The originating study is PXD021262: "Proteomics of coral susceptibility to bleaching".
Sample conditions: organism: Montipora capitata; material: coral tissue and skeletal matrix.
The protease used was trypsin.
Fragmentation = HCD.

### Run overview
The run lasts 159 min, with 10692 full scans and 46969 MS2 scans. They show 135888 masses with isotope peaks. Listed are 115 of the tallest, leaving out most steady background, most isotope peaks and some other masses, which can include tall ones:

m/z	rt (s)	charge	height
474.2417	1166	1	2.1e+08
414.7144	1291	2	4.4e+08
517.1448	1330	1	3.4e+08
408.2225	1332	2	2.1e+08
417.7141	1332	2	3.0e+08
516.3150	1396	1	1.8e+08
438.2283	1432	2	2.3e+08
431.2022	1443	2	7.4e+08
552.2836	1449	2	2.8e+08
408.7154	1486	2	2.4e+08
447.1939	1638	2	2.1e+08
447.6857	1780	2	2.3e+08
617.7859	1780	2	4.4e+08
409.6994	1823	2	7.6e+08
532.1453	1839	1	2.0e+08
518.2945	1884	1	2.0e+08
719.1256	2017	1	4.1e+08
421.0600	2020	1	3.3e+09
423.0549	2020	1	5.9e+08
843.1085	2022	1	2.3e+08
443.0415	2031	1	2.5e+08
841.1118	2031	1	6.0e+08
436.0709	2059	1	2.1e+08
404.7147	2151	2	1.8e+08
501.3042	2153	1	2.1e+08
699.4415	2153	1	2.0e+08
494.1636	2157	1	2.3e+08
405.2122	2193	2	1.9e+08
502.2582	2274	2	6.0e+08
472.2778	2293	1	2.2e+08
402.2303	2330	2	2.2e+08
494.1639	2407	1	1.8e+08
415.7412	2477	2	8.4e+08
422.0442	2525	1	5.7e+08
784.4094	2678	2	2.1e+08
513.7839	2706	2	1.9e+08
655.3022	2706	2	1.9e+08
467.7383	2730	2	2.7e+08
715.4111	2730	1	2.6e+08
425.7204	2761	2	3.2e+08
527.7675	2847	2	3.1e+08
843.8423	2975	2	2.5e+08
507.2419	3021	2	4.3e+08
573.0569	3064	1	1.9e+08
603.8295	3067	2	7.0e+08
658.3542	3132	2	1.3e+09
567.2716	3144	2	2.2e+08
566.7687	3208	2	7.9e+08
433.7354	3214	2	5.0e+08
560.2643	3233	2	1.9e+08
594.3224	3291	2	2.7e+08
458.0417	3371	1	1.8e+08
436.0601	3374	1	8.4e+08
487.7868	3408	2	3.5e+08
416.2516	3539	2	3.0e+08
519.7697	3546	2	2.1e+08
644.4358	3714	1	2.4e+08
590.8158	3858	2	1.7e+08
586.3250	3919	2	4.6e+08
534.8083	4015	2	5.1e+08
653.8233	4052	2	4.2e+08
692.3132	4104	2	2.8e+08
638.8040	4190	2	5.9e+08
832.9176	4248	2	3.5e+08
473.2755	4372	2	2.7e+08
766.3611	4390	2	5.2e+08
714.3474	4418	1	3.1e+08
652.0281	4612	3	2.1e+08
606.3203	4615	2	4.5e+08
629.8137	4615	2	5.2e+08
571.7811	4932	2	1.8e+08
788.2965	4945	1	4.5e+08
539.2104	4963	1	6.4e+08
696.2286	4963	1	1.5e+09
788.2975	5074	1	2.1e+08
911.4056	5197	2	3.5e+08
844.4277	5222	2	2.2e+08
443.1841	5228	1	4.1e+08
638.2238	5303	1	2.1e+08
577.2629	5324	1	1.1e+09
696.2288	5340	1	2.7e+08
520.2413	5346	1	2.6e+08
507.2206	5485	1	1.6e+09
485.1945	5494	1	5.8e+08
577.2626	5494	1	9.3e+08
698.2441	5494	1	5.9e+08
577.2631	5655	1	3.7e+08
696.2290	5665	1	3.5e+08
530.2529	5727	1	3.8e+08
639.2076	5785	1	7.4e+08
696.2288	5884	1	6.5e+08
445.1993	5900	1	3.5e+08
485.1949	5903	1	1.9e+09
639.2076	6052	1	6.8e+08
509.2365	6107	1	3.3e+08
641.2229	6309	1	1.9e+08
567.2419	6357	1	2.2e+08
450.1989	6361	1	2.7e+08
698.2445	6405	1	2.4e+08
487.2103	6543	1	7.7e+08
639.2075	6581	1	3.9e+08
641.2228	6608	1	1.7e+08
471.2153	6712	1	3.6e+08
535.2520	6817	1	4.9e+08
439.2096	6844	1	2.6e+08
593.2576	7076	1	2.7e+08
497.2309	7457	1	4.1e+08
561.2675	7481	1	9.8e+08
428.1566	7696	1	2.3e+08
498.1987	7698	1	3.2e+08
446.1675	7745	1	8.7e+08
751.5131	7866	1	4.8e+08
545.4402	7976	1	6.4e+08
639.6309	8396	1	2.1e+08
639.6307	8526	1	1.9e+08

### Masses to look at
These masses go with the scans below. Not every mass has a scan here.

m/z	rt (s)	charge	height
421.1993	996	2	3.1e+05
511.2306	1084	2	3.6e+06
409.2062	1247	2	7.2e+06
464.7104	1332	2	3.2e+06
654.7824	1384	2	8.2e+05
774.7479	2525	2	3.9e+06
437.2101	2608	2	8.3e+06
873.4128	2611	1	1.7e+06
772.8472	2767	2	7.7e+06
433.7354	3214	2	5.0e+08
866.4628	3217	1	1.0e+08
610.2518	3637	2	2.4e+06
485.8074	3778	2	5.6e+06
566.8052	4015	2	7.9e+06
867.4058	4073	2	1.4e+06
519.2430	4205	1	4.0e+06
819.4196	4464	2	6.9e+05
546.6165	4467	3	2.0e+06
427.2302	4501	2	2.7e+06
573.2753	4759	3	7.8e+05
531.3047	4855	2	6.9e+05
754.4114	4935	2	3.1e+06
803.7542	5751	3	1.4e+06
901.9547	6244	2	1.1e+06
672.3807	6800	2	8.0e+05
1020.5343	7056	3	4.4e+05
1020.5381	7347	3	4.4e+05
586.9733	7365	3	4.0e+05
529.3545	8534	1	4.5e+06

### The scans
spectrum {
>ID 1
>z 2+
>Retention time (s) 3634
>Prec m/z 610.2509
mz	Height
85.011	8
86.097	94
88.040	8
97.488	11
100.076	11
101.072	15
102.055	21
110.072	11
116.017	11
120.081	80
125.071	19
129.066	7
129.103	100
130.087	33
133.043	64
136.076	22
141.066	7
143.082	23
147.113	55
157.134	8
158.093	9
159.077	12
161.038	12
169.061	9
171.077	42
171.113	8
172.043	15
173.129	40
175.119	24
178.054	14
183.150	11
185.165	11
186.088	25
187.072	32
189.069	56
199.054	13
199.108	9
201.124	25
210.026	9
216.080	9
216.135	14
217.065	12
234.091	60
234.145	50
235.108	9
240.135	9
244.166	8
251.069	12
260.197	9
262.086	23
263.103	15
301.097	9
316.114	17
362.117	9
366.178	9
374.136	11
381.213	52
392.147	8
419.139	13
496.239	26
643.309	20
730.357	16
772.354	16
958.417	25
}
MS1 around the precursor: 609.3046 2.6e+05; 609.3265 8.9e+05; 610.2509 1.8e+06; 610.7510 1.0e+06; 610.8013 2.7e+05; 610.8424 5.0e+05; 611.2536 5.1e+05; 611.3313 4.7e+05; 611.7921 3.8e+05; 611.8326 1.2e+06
Candidates: unassigned

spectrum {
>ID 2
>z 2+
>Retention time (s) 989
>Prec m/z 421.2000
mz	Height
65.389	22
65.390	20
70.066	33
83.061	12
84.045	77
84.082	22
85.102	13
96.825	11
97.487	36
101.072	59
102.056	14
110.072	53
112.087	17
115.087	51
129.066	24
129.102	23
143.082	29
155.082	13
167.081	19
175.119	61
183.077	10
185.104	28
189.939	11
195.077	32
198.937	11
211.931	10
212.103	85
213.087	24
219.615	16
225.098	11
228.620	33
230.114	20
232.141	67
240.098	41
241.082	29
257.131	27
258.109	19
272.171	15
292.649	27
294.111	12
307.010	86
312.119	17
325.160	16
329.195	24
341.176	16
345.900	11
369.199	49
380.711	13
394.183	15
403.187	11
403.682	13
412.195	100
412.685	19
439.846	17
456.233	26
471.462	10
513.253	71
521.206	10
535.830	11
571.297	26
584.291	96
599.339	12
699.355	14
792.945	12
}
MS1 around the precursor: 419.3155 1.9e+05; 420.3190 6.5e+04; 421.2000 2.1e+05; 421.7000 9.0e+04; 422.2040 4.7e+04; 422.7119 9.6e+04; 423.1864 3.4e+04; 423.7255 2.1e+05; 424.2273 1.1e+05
Candidates: {"QEAGSHGR": 0.99}
Peak identities: {"y1 +R": 175.119, "y2 +G": 232.141, "y3 +H": 369.199, "y4 +S": 456.233, "y4(2+)": 228.620, "y5 +G": 513.253, "y5(2+)": 257.131, "y6 +A": 584.291, "y6(2+)": 292.649, "b2 +QE": 258.109, "y4-H2O(2+)": 219.615, "b2-H2O": 240.098, "b2-NH3": 241.082, "b3-NH3": 312.119, "a1": 101.072, "a2": 230.114, "p-H2O(2+)": 412.195, "p-NH3(2+)": 412.685, "int(AG)": 129.066, "int(SH)": 225.098, "immonium E-H2O": 84.045, "immonium E": 102.056, "immonium H": 110.072, "immonium R-NH3": 112.087}

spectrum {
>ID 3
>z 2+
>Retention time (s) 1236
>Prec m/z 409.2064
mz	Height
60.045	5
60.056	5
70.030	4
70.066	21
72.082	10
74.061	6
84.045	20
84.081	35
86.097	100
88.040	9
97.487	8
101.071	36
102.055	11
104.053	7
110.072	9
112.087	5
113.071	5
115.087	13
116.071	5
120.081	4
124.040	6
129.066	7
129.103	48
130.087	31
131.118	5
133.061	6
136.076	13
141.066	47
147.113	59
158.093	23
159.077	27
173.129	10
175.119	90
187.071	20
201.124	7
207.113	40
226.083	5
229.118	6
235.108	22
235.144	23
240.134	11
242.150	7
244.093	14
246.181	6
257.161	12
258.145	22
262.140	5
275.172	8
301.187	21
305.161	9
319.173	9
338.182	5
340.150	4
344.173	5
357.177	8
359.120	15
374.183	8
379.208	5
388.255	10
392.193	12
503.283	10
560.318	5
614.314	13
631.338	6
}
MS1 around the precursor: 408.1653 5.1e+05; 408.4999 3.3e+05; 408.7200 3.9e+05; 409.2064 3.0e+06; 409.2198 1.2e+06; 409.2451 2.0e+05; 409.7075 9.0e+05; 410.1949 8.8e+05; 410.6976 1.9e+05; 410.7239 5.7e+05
Candidates: {"ADQDLQK": 0.99}
Peak identities: {"y1 +K": 147.113, "y2 +Q": 275.172, "y3 +L": 388.255, "y4 +D": 503.283, "y5 +Q": 631.338, "b2 +AD": 187.071, "y1-H2O": 129.103, "y1-NH3": 130.087, "y2-H2O": 257.161, "y2-NH3": 258.145, "y5-NH3": 614.314, "a2": 159.077, "int(QDL)": 357.177, "int(DQD)": 359.120, "immonium Q-NH3": 84.045, "immonium K-NH3": 84.081, "immonium L/I": 86.097, "immonium D": 88.040, "immonium Q": 101.071}

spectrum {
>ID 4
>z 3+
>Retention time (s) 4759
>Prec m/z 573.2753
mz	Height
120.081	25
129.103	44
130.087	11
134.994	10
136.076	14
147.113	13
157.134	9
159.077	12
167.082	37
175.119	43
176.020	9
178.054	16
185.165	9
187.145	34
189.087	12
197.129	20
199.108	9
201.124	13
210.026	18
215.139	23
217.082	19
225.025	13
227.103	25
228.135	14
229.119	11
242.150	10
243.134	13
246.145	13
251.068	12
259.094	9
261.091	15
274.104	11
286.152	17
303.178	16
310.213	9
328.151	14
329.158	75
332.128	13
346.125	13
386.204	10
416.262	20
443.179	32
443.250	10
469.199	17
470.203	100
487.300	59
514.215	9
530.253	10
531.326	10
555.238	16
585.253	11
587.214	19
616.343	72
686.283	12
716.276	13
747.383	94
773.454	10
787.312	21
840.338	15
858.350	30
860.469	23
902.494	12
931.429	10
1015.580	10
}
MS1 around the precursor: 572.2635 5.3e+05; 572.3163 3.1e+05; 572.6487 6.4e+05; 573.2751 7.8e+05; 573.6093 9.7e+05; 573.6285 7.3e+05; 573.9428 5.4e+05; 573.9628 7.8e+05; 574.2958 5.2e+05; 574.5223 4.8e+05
Candidates: unidentified

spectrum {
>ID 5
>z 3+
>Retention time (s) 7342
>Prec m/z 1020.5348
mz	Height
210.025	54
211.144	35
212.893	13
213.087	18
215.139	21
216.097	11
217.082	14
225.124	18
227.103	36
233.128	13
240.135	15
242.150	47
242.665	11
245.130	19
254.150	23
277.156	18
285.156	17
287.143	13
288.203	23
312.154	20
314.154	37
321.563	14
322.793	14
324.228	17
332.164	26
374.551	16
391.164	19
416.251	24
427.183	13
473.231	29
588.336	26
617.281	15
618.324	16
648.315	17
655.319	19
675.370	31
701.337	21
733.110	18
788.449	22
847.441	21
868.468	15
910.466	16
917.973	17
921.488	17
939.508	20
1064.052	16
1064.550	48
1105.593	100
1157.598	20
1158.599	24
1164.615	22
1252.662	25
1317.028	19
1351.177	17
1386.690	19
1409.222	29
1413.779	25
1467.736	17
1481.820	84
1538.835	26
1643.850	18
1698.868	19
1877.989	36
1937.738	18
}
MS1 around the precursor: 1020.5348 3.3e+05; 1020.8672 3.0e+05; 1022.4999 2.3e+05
Candidates: {"ISMLATMGYITPEITGKFPGYLSP[Oxidation]SAGLK": 0.35}
Peak identities: {"y6": 588.336, "y7 +S": 675.370, "y8 +L": 788.449, "y11 +PGY": 1105.593, "y12 +F": 1252.662, "y15 +TGK": 1538.835, "y18 +PEI": 1877.989, "y18(2+)": 939.508, "b3 +ISM": 332.164, "y12-NH3(2+)": 618.324, "b3-H2O": 314.154, "int(SAG)": 216.097, "int(AGL)": 242.150}

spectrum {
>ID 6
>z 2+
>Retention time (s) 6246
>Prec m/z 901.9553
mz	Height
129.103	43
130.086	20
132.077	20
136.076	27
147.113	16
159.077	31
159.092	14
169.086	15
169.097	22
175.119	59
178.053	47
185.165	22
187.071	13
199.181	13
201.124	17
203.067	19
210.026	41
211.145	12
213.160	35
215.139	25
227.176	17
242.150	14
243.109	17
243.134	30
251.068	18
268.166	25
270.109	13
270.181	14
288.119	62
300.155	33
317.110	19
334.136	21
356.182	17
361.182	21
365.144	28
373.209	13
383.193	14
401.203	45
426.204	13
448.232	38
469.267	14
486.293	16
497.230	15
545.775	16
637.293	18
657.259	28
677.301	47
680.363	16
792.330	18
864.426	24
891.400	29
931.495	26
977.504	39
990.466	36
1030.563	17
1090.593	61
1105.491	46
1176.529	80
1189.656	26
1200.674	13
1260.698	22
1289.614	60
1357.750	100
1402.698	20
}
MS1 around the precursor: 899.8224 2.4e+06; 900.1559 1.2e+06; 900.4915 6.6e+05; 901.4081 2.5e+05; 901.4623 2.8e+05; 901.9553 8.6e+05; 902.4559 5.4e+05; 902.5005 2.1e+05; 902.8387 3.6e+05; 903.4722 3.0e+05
Candidates: {"TGELLLADVVDNDSWR": 0.99}
Peak identities: {"y1 +R": 175.119, "y3 +SW": 448.232, "y5 +ND": 677.301, "y6 +D": 792.330, "y7 +V": 891.400, "y8 +V": 990.466, "y9 +D": 1105.491, "y10 +A": 1176.529, "y11 +L": 1289.614, "y12 +L": 1402.698, "b2 +TG": 159.077, "b3 +E": 288.119, "b4 +L": 401.203, "b3-H2O": 270.109, "b4-H2O": 383.193, "a4": 373.209, "int(GEL)": 300.155, "int(NDS)": 317.110, "immonium W": 159.092}

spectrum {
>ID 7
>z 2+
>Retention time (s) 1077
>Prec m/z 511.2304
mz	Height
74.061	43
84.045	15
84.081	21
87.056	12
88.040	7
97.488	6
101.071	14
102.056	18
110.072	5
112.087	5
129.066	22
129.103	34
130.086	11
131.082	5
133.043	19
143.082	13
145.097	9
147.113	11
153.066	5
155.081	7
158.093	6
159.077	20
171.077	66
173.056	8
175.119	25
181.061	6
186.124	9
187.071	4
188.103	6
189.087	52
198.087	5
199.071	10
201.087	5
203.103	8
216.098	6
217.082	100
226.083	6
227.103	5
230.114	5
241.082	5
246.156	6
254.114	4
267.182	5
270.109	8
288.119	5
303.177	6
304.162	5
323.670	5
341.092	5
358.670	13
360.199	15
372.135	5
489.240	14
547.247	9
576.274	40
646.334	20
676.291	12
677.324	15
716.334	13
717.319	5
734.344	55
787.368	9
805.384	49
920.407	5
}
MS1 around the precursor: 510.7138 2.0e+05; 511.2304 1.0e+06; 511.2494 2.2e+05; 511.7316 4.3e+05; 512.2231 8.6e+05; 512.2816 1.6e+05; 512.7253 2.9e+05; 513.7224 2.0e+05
Candidates: {"SEAGTSENAR": 0.99}
Peak identities: {"y1 +R": 175.119, "y2 +A": 246.156, "y3 +N": 360.199, "y4 +E": 489.240, "y5 +S": 576.274, "y6 +T": 677.324, "y7 +G": 734.344, "y8 +A": 805.384, "b2 +SE": 217.082, "b3 +A": 288.119, "y1-NH3": 158.093, "y7-H2O": 716.334, "y7-NH3": 717.319, "y7-H2O(2+)": 358.670, "y8-H2O": 787.368, "b2-H2O": 199.071, "b3-H2O": 270.109, "a2": 189.087, "int(AG-CO)": 101.071, "int(AG)": 129.066, "int(GT-CO)": 131.082, "int(GT)": 159.077, "int(EA)": 201.087, "int(AGT)": 230.114, "immonium T": 74.061, "immonium E-H2O": 84.045, "immonium N": 87.056, "immonium E": 102.056, "immonium R-NH3": 112.087}

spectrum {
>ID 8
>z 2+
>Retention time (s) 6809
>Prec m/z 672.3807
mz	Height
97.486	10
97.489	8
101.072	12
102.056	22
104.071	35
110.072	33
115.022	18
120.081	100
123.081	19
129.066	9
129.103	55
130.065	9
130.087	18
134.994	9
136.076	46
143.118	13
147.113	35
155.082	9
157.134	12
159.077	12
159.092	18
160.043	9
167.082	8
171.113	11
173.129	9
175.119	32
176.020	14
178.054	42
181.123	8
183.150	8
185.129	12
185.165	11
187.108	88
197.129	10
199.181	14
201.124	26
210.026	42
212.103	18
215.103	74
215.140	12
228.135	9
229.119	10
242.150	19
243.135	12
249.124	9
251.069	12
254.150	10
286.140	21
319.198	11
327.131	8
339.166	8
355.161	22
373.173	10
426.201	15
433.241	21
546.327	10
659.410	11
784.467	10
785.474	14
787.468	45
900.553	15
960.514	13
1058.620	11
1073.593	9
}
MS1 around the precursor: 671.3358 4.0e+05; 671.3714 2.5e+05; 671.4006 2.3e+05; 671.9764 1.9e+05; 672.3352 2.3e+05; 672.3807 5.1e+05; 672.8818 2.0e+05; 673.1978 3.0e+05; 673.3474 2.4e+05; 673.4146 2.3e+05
Candidates: {"DVASALGALINATK": 0.99}
Peak identities: {"y1 +K": 147.113, "y3 +AT": 319.198, "y4 +N": 433.241, "y5 +I": 546.327, "y6 +L": 659.410, "y8 +GA": 787.468, "y9 +L": 900.553, "y11 +SA": 1058.620, "b2 +DV": 215.103, "b3 +A": 286.140, "b4 +S": 373.173, "y1-H2O": 129.103, "y1-NH3": 130.087, "b4-H2O": 355.161, "b5-H2O": 426.201, "a2": 187.108, "int(ALG)": 242.150}

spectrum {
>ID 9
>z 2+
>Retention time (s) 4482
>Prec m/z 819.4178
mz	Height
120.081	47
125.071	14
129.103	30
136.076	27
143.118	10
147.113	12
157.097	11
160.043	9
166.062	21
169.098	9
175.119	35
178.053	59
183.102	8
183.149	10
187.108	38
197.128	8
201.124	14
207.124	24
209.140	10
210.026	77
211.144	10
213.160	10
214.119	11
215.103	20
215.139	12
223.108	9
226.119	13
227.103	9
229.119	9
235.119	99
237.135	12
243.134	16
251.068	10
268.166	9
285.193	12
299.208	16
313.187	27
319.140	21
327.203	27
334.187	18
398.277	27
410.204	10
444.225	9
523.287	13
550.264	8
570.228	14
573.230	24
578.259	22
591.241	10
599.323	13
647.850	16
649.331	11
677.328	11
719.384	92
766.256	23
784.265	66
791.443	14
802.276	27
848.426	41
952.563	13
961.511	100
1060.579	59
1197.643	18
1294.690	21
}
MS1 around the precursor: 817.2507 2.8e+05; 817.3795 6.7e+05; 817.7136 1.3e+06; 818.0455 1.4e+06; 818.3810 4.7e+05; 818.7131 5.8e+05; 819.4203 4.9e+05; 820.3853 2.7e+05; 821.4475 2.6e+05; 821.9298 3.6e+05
Candidates: {"DVEPHVIEPSFGVGR": 0.99}
Peak identities: {"y1 +R": 175.119, "y7": 719.384, "y8 +E": 848.426, "y9 +I": 961.511, "y10 +V": 1060.579, "y11 +H": 1197.643, "y11(2+)": 599.323, "y12 +P": 1294.690, "y12(2+)": 647.850, "b2 +DV": 215.103, "b5 +EPH": 578.259, "b6 +V": 677.328, "a2": 187.108, "a5": 550.264, "a6": 649.331, "int(GVG)": 214.119, "int(PHV)": 334.187, "immonium F": 120.081}

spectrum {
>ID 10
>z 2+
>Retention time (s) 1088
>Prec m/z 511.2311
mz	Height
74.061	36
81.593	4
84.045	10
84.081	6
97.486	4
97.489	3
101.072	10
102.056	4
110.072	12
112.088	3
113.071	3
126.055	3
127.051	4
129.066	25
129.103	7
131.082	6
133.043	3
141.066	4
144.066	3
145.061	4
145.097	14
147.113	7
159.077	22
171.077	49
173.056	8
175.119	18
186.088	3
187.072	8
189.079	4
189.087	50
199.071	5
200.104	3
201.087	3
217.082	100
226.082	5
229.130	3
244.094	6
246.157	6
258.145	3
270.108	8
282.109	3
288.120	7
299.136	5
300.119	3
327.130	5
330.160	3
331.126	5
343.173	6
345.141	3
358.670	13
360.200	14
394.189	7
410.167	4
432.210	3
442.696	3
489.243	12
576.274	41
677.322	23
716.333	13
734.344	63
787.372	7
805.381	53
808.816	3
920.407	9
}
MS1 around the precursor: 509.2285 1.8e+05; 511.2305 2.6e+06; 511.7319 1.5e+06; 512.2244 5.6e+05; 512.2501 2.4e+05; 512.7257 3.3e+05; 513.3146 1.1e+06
Same precursor as scan 7 and at about the same time. Shared peaks include that scan's y1, y2, y3, y4, y5, y6, y7 and y8.
Candidates: {"SEAGTSENAR": 0.99}
Peak identities: {"y1 +R": 175.119, "y2 +A": 246.157, "y3 +N": 360.200, "y4 +E": 489.243, "y5 +S": 576.274, "y6 +T": 677.322, "y7 +G": 734.344, "y8 +A": 805.381, "b2 +SE": 217.082, "b3 +A": 288.120, "b4 +G": 345.141, "y2-NH3": 229.130, "y3-NH3": 343.173, "y6-H2O(2+)": 330.160, "y7-H2O": 716.333, "y7-H2O(2+)": 358.670, "y8-H2O": 787.372, "y8-H2O(2+)": 394.189, "b2-H2O": 199.071, "b3-H2O": 270.108, "b4-H2O": 327.130, "a2": 189.087, "int(AG-CO)": 101.072, "int(AG)": 129.066, "int(GT-CO)": 131.082, "int(GT-H2O)": 141.066, "int(GT)": 159.077, "int(NA)": 186.088, "int(EA)": 201.087, "int(EN-H2O)": 226.082, "int(EN)": 244.094, "int(SEN)": 331.126, "immonium T": 74.061, "immonium E-H2O": 84.045, "immonium E": 102.056, "immonium R-NH3": 112.088}

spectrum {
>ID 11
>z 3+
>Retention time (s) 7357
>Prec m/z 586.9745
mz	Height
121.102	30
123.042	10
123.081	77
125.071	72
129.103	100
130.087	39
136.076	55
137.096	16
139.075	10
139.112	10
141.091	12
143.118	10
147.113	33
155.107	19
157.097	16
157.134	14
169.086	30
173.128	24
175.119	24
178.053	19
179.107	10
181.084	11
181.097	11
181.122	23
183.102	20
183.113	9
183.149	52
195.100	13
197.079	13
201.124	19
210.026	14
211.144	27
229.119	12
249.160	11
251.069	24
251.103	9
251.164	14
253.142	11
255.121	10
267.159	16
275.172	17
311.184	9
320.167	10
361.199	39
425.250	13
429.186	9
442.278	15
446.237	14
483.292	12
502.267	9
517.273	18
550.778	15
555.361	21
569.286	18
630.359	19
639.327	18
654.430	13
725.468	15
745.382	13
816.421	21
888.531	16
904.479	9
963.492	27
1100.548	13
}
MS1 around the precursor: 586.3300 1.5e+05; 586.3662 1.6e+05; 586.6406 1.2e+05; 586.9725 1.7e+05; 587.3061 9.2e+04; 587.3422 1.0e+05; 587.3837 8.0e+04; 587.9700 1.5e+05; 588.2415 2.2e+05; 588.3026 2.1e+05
Candidates: {"GVPLYQHFADLAGNGAK isolated at M+1": 0.99}
Peak identities: {"y1 +K": 147.113, "y3 +GA": 275.172, "y5 +GN": 446.237, "y6 +A": 517.273, "y7 +L": 630.359, "y8 +D": 745.382, "y9 +A": 816.421, "y10 +F": 963.492, "y11 +H": 1100.548, "y11(2+)": 550.778, "b2 +GV": 157.097, "y1-NH3": 130.087, "y2-NH3": 201.124, "a2": 129.103, "int(YQH)": 429.186, "int(PLYQ)": 502.267, "int(PLYQH)": 639.327, "immonium Y": 136.076}

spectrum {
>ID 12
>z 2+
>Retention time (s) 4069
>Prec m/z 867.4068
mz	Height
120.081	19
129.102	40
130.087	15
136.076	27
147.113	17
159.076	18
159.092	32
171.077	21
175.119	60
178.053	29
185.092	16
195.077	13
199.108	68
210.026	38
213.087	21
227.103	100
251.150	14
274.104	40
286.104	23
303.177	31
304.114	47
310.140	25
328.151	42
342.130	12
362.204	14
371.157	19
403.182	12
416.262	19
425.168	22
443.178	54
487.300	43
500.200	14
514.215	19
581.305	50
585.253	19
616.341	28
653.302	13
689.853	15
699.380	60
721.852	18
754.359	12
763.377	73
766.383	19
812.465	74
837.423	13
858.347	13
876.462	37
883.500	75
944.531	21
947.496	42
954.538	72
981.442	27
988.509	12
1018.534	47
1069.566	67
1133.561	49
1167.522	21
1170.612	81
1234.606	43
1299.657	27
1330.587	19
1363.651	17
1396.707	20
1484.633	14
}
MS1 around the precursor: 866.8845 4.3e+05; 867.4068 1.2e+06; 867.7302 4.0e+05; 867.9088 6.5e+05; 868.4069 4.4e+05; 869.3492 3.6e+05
Candidates: unknown

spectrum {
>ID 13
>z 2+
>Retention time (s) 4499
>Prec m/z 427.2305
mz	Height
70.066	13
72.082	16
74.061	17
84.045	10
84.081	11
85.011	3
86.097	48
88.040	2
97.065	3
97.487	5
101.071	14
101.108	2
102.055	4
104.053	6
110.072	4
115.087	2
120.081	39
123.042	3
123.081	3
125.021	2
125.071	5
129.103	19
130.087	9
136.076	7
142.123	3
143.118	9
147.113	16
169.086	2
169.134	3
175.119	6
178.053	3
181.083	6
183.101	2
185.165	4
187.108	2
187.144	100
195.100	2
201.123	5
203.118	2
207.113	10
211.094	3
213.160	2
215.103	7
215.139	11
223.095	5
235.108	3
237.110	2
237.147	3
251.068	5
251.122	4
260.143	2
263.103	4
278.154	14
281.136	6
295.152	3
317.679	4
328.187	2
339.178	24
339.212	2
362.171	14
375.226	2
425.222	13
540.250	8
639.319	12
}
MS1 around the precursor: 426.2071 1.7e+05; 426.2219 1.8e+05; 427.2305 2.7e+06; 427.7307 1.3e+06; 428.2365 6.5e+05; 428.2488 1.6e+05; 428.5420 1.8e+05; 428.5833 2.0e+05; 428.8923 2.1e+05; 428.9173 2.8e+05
Candidates: {"TLVDFMK": 0.50, "TIVDFMK": 0.50}
Peak identities for the first candidate: {"y1 +K": 147.113, "y2 +M": 278.154, "y3 +F": 425.222, "y4 +D": 540.250, "y5 +V": 639.319, "b2 +TL": 215.139, "y1-H2O": 129.103, "y1-NH3": 130.087, "y2-H2O": 260.143, "a1": 74.061, "a2": 187.144, "int(LV-CO)": 185.165, "int(VD-CO)": 187.108, "int(LV)": 213.160, "int(VD)": 215.103, "int(DF-CO)": 235.108, "int(DF)": 263.103, "int(LVD)": 328.187, "int(VDF)": 362.171, "immonium V": 72.082, "immonium K-NH3": 84.081, "immonium L/I": 86.097, "immonium D": 88.040, "immonium K": 101.108, "immonium M": 104.053, "immonium F": 120.081}

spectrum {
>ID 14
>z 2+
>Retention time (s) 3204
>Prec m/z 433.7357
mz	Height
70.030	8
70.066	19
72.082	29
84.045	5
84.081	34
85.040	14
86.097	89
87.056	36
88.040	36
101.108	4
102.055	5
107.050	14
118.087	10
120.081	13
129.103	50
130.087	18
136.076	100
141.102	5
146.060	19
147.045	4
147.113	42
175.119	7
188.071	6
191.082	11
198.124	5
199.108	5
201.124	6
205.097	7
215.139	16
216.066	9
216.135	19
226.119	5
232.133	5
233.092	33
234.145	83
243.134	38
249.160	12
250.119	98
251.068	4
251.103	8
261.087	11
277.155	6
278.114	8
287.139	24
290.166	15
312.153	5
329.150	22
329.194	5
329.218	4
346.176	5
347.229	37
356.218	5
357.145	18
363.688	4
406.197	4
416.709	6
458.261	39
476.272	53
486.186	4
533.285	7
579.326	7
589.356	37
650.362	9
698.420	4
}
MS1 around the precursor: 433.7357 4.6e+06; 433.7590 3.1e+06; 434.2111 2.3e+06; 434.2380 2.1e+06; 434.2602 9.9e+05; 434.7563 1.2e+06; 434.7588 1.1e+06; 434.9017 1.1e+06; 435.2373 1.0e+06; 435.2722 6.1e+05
Candidates: {"NYIELSK": 0.99}
Peak identities: {"y1 +K": 147.113, "y2 +S": 234.145, "y3 +L": 347.229, "y4 +E": 476.272, "y5 +I": 589.356, "b2 +NY": 278.114, "y1-H2O": 129.103, "y1-NH3": 130.087, "y2-H2O": 216.135, "y3-H2O": 329.218, "y4-H2O": 458.261, "b2-NH3": 261.087, "a1": 87.056, "a2": 250.119, "int(LS)": 201.124, "int(IE-CO)": 215.139, "int(IE)": 243.134, "int(YI-CO)": 249.160, "int(YI)": 277.155, "int(IEL)": 356.218, "int(YIE)": 406.197, "immonium E-H2O": 84.045, "immonium K-NH3": 84.081, "immonium L/I": 86.097, "immonium K": 101.108, "immonium E": 102.055, "immonium Y": 136.076}

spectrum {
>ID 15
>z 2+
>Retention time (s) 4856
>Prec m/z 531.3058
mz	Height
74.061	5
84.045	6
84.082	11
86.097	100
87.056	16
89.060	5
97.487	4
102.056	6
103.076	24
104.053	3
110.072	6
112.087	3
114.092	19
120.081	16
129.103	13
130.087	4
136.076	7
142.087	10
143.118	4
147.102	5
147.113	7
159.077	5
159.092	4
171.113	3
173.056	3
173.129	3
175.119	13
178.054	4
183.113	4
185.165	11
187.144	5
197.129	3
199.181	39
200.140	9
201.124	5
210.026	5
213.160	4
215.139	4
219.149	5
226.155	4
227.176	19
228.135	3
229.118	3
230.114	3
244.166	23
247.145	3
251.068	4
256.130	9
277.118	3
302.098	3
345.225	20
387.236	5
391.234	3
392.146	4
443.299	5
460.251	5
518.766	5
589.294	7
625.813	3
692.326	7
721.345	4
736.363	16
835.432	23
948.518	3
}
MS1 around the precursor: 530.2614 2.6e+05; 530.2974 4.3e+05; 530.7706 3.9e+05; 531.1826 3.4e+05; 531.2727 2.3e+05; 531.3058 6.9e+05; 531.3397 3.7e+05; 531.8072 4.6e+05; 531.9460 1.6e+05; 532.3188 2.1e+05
Candidates: {"IIVFEDIGR": 0.99}
Peak identities: {"y1 +R": 175.119, "y3 +IG": 345.225, "y4 +D": 460.251, "y5 +E": 589.294, "y6 +F": 736.363, "y7 +V": 835.432, "y8 +I": 948.518, "b2 +II": 227.176, "a2": 199.181, "int(IG-CO)": 143.118, "int(IG)": 171.113, "int(IV-CO)": 185.165, "int(DI-CO)": 201.124, "int(IV)": 213.160, "int(VF-CO)": 219.149, "int(DI)": 229.118, "int(VF)": 247.145, "int(FE)": 277.118, "int(FED)": 392.146, "immonium E-H2O": 84.045, "immonium L/I": 86.097, "immonium E": 102.056, "immonium R-NH3": 112.087, "immonium F": 120.081}

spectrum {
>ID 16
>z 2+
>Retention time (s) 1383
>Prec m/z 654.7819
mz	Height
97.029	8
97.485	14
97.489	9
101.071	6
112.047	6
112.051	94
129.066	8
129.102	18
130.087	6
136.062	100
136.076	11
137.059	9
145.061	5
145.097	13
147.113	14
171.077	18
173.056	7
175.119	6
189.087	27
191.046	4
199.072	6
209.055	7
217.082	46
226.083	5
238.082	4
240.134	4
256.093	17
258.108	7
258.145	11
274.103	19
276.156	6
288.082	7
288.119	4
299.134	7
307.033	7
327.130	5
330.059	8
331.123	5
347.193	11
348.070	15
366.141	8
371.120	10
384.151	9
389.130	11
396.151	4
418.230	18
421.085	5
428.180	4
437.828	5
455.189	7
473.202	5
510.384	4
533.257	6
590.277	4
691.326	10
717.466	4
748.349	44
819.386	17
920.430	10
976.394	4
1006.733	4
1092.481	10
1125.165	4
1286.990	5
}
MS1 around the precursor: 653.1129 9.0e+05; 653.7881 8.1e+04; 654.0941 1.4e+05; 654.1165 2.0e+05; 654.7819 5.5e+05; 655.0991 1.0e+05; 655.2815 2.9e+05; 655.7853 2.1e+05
Candidates: unknown

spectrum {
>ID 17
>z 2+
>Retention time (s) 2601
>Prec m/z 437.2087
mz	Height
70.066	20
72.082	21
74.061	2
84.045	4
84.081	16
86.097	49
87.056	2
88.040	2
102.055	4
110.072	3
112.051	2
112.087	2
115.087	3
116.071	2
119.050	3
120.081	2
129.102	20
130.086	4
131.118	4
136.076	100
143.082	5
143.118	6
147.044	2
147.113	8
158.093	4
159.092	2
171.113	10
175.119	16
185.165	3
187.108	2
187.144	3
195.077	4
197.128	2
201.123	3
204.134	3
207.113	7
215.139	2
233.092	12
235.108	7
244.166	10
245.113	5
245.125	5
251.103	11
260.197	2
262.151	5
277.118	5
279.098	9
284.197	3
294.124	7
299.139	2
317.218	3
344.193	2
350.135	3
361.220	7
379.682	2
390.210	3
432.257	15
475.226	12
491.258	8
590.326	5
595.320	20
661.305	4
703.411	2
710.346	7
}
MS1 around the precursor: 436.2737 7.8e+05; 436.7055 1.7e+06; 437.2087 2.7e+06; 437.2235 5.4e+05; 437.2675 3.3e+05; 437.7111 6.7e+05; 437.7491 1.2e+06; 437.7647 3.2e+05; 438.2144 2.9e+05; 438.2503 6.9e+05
Candidates: {"YDYAVSR": 0.99}
Peak identities: {"y1 +R": 175.119, "y2 +S": 262.151, "y3 +V": 361.220, "y4 +A": 432.257, "y5 +Y": 595.320, "y6 +D": 710.346, "b2 +YD": 279.098, "y1-NH3": 158.093, "y2-NH3": 245.125, "y3-NH3": 344.193, "a2": 251.103, "int(AV-CO)": 143.118, "int(AV)": 171.113, "int(VS)": 187.108, "int(YA-CO)": 207.113, "int(YA)": 235.108, "int(DYA)": 350.135, "immonium V": 72.082, "immonium D": 88.040, "immonium R-NH3": 112.087, "immonium Y": 136.076}

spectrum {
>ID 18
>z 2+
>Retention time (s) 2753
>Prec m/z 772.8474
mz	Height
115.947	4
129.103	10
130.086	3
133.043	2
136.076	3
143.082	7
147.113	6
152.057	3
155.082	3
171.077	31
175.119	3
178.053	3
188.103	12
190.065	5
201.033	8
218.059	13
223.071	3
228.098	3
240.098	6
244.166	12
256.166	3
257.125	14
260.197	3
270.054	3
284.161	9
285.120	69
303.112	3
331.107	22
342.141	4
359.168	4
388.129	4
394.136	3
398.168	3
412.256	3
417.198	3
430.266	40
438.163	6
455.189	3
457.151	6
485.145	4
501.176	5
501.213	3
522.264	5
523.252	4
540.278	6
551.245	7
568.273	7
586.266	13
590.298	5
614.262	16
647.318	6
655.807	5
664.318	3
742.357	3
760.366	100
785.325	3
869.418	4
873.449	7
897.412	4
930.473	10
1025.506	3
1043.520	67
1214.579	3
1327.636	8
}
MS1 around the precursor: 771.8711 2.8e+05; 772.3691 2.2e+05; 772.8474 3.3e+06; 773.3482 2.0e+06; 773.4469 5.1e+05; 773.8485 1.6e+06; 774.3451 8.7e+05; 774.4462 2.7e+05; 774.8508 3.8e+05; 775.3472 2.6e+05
Candidates: {"GC[Carbamidomethyl]P[Oxidation]GNP[Oxidation]GLP[Oxidation]GC[Carbamidomethyl]P[Oxidation]GLK": 0.75}
Peak identities: {"y1 +K": 147.113, "y2 +L": 260.197, "y4 +P[Oxidation]G": 430.266, "y5 +C[Carbamidomethyl]": 590.298, "y6 +G": 647.318, "y7 +P[Oxidation]": 760.366, "y8 +L": 873.449, "y9 +G": 930.473, "y10 +P[Oxidation]": 1043.520, "y10(2+)": 522.264, "y12 +GN": 1214.579, "y13 +P[Oxidation]": 1327.636, "y13(2+)": 664.318, "b2 +GC[Carbamidomethyl]": 218.059, "b3 +P[Oxidation]": 331.107, "b4 +G": 388.129, "b8": 785.325, "y1-H2O": 129.103, "y1-NH3": 130.086, "y4-H2O": 412.256, "y13-NH3(2+)": 655.807, "b5-NH3": 485.145, "a2": 190.065, "a3": 303.112, "int(P[Oxidation]G-CO)": 143.082, "int(P[Oxidation]G)": 171.077, "int(NP[Oxidation])": 228.098, "int(P[Oxidation]GL)": 284.161, "int(P[Oxidation]GN)": 285.120, "int(GNP[Oxidation]G)": 342.141, "int(P[Oxidation]GNP[Oxidation])": 398.168, "int(P[Oxidation]GNP[Oxidation]G)": 455.189, "int(P[Oxidation]GC[Carbamidomethyl]P[Oxidation]G)": 501.176, "int(P[Oxidation]GNP[Oxidation]GL)": 568.273, "int(P[Oxidation]GLP[Oxidation]GC[Carbamidomethyl])": 614.262, "immonium C(cam)": 133.043}

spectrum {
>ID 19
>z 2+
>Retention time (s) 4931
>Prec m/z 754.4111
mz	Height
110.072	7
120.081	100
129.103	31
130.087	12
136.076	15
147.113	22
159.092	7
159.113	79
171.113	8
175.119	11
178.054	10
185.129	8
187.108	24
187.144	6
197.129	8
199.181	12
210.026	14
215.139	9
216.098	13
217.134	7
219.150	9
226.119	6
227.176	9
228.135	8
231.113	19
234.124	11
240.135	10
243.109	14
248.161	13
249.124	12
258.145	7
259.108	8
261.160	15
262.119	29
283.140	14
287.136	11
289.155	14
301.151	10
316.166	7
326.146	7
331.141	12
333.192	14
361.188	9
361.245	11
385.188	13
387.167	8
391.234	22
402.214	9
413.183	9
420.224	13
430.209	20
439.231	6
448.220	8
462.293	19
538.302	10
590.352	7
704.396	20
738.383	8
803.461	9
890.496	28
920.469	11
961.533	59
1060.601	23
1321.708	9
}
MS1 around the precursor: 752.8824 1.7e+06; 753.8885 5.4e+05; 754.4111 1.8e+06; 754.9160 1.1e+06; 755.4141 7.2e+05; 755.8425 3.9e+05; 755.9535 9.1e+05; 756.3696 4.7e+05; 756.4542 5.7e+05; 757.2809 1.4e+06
Candidates: {"SVGGFVASVNQTLTK": 0.99}
Peak identities: {"y1 +K": 147.113, "y2 +T": 248.161, "y3 +L": 361.245, "y4 +T": 462.293, "y5 +Q": 590.352, "y6 +N": 704.396, "y7 +V": 803.461, "y8 +S": 890.496, "y9 +A": 961.533, "y10 +V": 1060.601, "y13 +GGF": 1321.708, "b2 +SV": 187.108, "b4 +GG": 301.151, "b5 +F": 448.220, "y1-H2O": 129.103, "y1-NH3": 130.087, "b3-H2O": 226.119, "b4-H2O": 283.140, "b5-H2O": 430.209, "a2": 159.113, "a5": 420.224, "int(VA)": 171.113, "int(TL-CO)": 187.144, "int(TL-H2O)": 197.129, "int(TL)": 215.139, "int(VAS-H2O)": 240.135, "int(NQ)": 243.109, "int(VAS)": 258.145, "int(GGF)": 262.119, "int(VGGF)": 361.188, "immonium F": 120.081}

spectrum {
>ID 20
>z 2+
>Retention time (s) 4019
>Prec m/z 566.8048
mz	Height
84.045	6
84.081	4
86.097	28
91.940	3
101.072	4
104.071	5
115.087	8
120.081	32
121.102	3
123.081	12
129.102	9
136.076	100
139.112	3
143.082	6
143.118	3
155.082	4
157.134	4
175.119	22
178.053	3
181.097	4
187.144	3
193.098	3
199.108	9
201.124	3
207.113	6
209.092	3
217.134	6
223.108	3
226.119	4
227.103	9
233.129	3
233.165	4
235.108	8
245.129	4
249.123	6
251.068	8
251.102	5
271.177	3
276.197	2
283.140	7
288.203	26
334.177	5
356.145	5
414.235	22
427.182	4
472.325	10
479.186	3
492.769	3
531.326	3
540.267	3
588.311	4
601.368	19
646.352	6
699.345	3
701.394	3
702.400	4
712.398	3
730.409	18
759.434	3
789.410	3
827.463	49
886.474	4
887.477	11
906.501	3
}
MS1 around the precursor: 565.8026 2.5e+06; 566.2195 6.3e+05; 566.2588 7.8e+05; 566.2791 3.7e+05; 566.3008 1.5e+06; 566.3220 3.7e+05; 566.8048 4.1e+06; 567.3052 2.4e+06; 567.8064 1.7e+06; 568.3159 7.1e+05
Candidates: {"AAYPEEALIR": 0.99}
Peak identities: {"y1 +R": 175.119, "y2 +I": 288.203, "y4 +AL": 472.325, "y5 +E": 601.368, "y6 +E": 730.409, "y7 +P": 827.463, "y7(2+)": 414.235, "b2 +AA": 143.082, "y2-NH3": 271.177, "y6-H2O": 712.398, "a2": 115.087, "int(PE-CO)": 199.108, "int(AY-CO)": 207.113, "int(PE-H2O)": 209.092, "int(PE)": 227.103, "int(AY)": 235.108, "int(PEE)": 356.145, "int(PEEA)": 427.182, "int(PEEAL)": 540.267, "immonium E-H2O": 84.045, "immonium L/I": 86.097, "immonium Y": 136.076}

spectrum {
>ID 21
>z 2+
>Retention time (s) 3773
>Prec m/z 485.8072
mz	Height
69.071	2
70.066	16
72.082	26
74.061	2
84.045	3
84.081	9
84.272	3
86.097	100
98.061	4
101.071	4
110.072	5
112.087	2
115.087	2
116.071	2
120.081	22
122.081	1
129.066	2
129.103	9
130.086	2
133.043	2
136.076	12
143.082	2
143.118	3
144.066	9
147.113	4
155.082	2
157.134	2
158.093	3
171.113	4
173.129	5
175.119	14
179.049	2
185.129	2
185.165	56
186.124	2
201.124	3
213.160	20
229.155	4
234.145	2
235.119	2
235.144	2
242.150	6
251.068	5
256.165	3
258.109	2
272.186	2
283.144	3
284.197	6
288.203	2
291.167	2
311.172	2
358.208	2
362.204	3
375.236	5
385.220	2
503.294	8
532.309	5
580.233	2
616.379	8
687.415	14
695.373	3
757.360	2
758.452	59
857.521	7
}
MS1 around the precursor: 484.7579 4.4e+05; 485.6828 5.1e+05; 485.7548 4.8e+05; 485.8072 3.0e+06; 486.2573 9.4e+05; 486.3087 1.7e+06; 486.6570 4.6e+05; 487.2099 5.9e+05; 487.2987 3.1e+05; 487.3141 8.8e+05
Candidates: {"IVAALQSIR": 0.99}
Peak identities: {"y1 +R": 175.119, "y2 +I": 288.203, "y3 +S": 375.236, "y4 +Q": 503.294, "y5 +L": 616.379, "y6 +A": 687.415, "y7 +A": 758.452, "y8 +V": 857.521, "b2 +IV": 213.160, "b3 +A": 284.197, "y1-NH3": 158.093, "y3-NH3": 358.208, "a2": 185.165, "int(AA-CO)": 115.087, "int(AA)": 143.082, "int(VA-CO)": 143.118, "int(AL-CO)": 157.134, "int(VA)": 171.113, "int(SI-CO)": 173.129, "int(AL)": 185.129, "int(SI)": 201.124, "int(LQ)": 242.150, "int(AAL)": 256.165, "immonium V": 72.082, "immonium Q-NH3": 84.045, "immonium L/I": 86.097, "immonium Q": 101.071, "immonium R-NH3": 112.087}

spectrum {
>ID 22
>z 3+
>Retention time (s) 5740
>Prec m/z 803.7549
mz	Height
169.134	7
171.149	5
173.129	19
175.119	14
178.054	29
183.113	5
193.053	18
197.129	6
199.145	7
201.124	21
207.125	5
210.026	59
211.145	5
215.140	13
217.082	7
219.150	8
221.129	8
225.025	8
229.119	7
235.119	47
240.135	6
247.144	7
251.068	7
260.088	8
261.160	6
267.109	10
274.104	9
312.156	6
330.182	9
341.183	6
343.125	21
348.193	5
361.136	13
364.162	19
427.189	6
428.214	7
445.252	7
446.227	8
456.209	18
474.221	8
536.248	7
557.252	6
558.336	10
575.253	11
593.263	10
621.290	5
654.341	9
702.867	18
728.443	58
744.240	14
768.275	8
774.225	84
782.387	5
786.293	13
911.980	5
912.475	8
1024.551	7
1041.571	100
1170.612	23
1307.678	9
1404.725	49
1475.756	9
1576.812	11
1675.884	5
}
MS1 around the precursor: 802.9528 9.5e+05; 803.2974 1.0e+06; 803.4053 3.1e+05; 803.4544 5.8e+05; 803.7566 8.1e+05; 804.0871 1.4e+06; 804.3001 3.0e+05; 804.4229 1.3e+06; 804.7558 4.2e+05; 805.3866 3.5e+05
Candidates: {"ISGDTIFVTAPHEPTDGIIGVNR": 0.99}
Peak identities: {"y1 +R": 175.119, "y4 +GVN": 445.252, "y5 +I": 558.336, "y7 +GI": 728.443, "y10 +PTD": 1041.571, "y11 +E": 1170.612, "y12 +H": 1307.678, "y12(2+)": 654.341, "y13 +P": 1404.725, "y13(2+)": 702.867, "y14 +A": 1475.756, "y15 +T": 1576.812, "y16 +V": 1675.884, "y17(2+) +F": 911.980, "b2 +IS": 201.124, "b5 +GDT": 474.221, "y10-NH3": 1024.551, "b2-H2O": 183.113, "b3-H2O": 240.135, "b5-H2O": 456.209, "a2": 173.129, "a5": 446.227, "int(TI-H2O)": 197.129, "int(PH-CO)": 207.125, "int(TI)": 215.140, "int(DT)": 217.082, "int(FV-CO)": 219.150, "int(PH)": 235.119, "int(FV)": 247.144, "int(SGD)": 260.088, "int(IF)": 261.160, "int(HE)": 267.109, "int(GDT)": 274.104, "int(FVT-H2O)": 330.182, "int(FVT)": 348.193, "int(SGDT)": 361.136, "int(PHE)": 364.162, "y17(2+)+i": 912.475}

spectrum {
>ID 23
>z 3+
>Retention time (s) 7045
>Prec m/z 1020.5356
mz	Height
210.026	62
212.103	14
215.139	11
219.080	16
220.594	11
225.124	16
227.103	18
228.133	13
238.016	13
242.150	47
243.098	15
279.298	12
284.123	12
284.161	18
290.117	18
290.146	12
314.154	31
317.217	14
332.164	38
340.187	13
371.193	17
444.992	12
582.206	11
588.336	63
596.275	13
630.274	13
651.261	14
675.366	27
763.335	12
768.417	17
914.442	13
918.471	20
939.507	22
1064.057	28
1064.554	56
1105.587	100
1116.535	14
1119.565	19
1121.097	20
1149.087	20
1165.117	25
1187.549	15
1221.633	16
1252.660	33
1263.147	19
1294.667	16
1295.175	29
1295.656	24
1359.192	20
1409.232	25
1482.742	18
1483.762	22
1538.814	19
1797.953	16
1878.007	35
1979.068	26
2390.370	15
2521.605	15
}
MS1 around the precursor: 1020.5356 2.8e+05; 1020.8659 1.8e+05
Candidates: {"ISMLATMGYITPEITGKFPGYLSP[Oxidation]SAGLK": 0.40}
Peak identities: {"y3 +GLK": 317.217, "y6 +P[Oxidation]SA": 588.336, "y7 +S": 675.366, "y11": 1105.587, "y12 +F": 1252.660, "y15 +TGK": 1538.814, "y18 +PEI": 1878.007, "y18(2+)": 939.507, "y19 +T": 1979.068, "b3 +ISM": 332.164, "b3-H2O": 314.154, "int(AGL)": 242.150, "int(TMG)": 290.117, "int(PEI)": 340.187}

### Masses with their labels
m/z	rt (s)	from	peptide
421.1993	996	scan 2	QEAGSHGR
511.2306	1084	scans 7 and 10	SEAGTSENAR
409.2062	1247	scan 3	ADQDLQK
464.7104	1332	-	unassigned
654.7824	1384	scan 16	unassigned
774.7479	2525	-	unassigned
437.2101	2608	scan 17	YDYAVSR
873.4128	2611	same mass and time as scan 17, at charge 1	YDYAVSR
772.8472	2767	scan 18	GC[Carbamidomethyl]P[Oxidation]GNP[Oxidation]GLP[Oxidation]GC[Carbamidomethyl]P[Oxidation]GLK (uncertain)
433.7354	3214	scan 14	NYIELSK
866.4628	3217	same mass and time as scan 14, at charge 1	NYIELSK
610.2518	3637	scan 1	unassigned
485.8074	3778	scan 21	IVAALQSIR
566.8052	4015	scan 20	AAYPEEALIR
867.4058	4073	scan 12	unassigned
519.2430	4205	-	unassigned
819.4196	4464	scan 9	DVEPHVIEPSFGVGR
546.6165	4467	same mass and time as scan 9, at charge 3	DVEPHVIEPSFGVGR
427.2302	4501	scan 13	TLVDFMK (I or L uncertain)
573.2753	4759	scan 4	unassigned
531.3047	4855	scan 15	IIVFEDIGR
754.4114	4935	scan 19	SVGGFVASVNQTLTK
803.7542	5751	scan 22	ISGDTIFVTAPHEPTDGIIGVNR
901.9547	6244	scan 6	TGELLLADVVDNDSWR
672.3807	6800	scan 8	DVASALGALINATK
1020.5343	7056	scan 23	ISMLATMGYITPEITGKFPGYLSP[Oxidation]SAGLK (only a guess)
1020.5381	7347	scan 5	ISMLATMGYITPEITGKFPGYLSP[Oxidation]SAGLK (only a guess)
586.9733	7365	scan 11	GVPLYQHFADLAGNGAK isolated at M+1
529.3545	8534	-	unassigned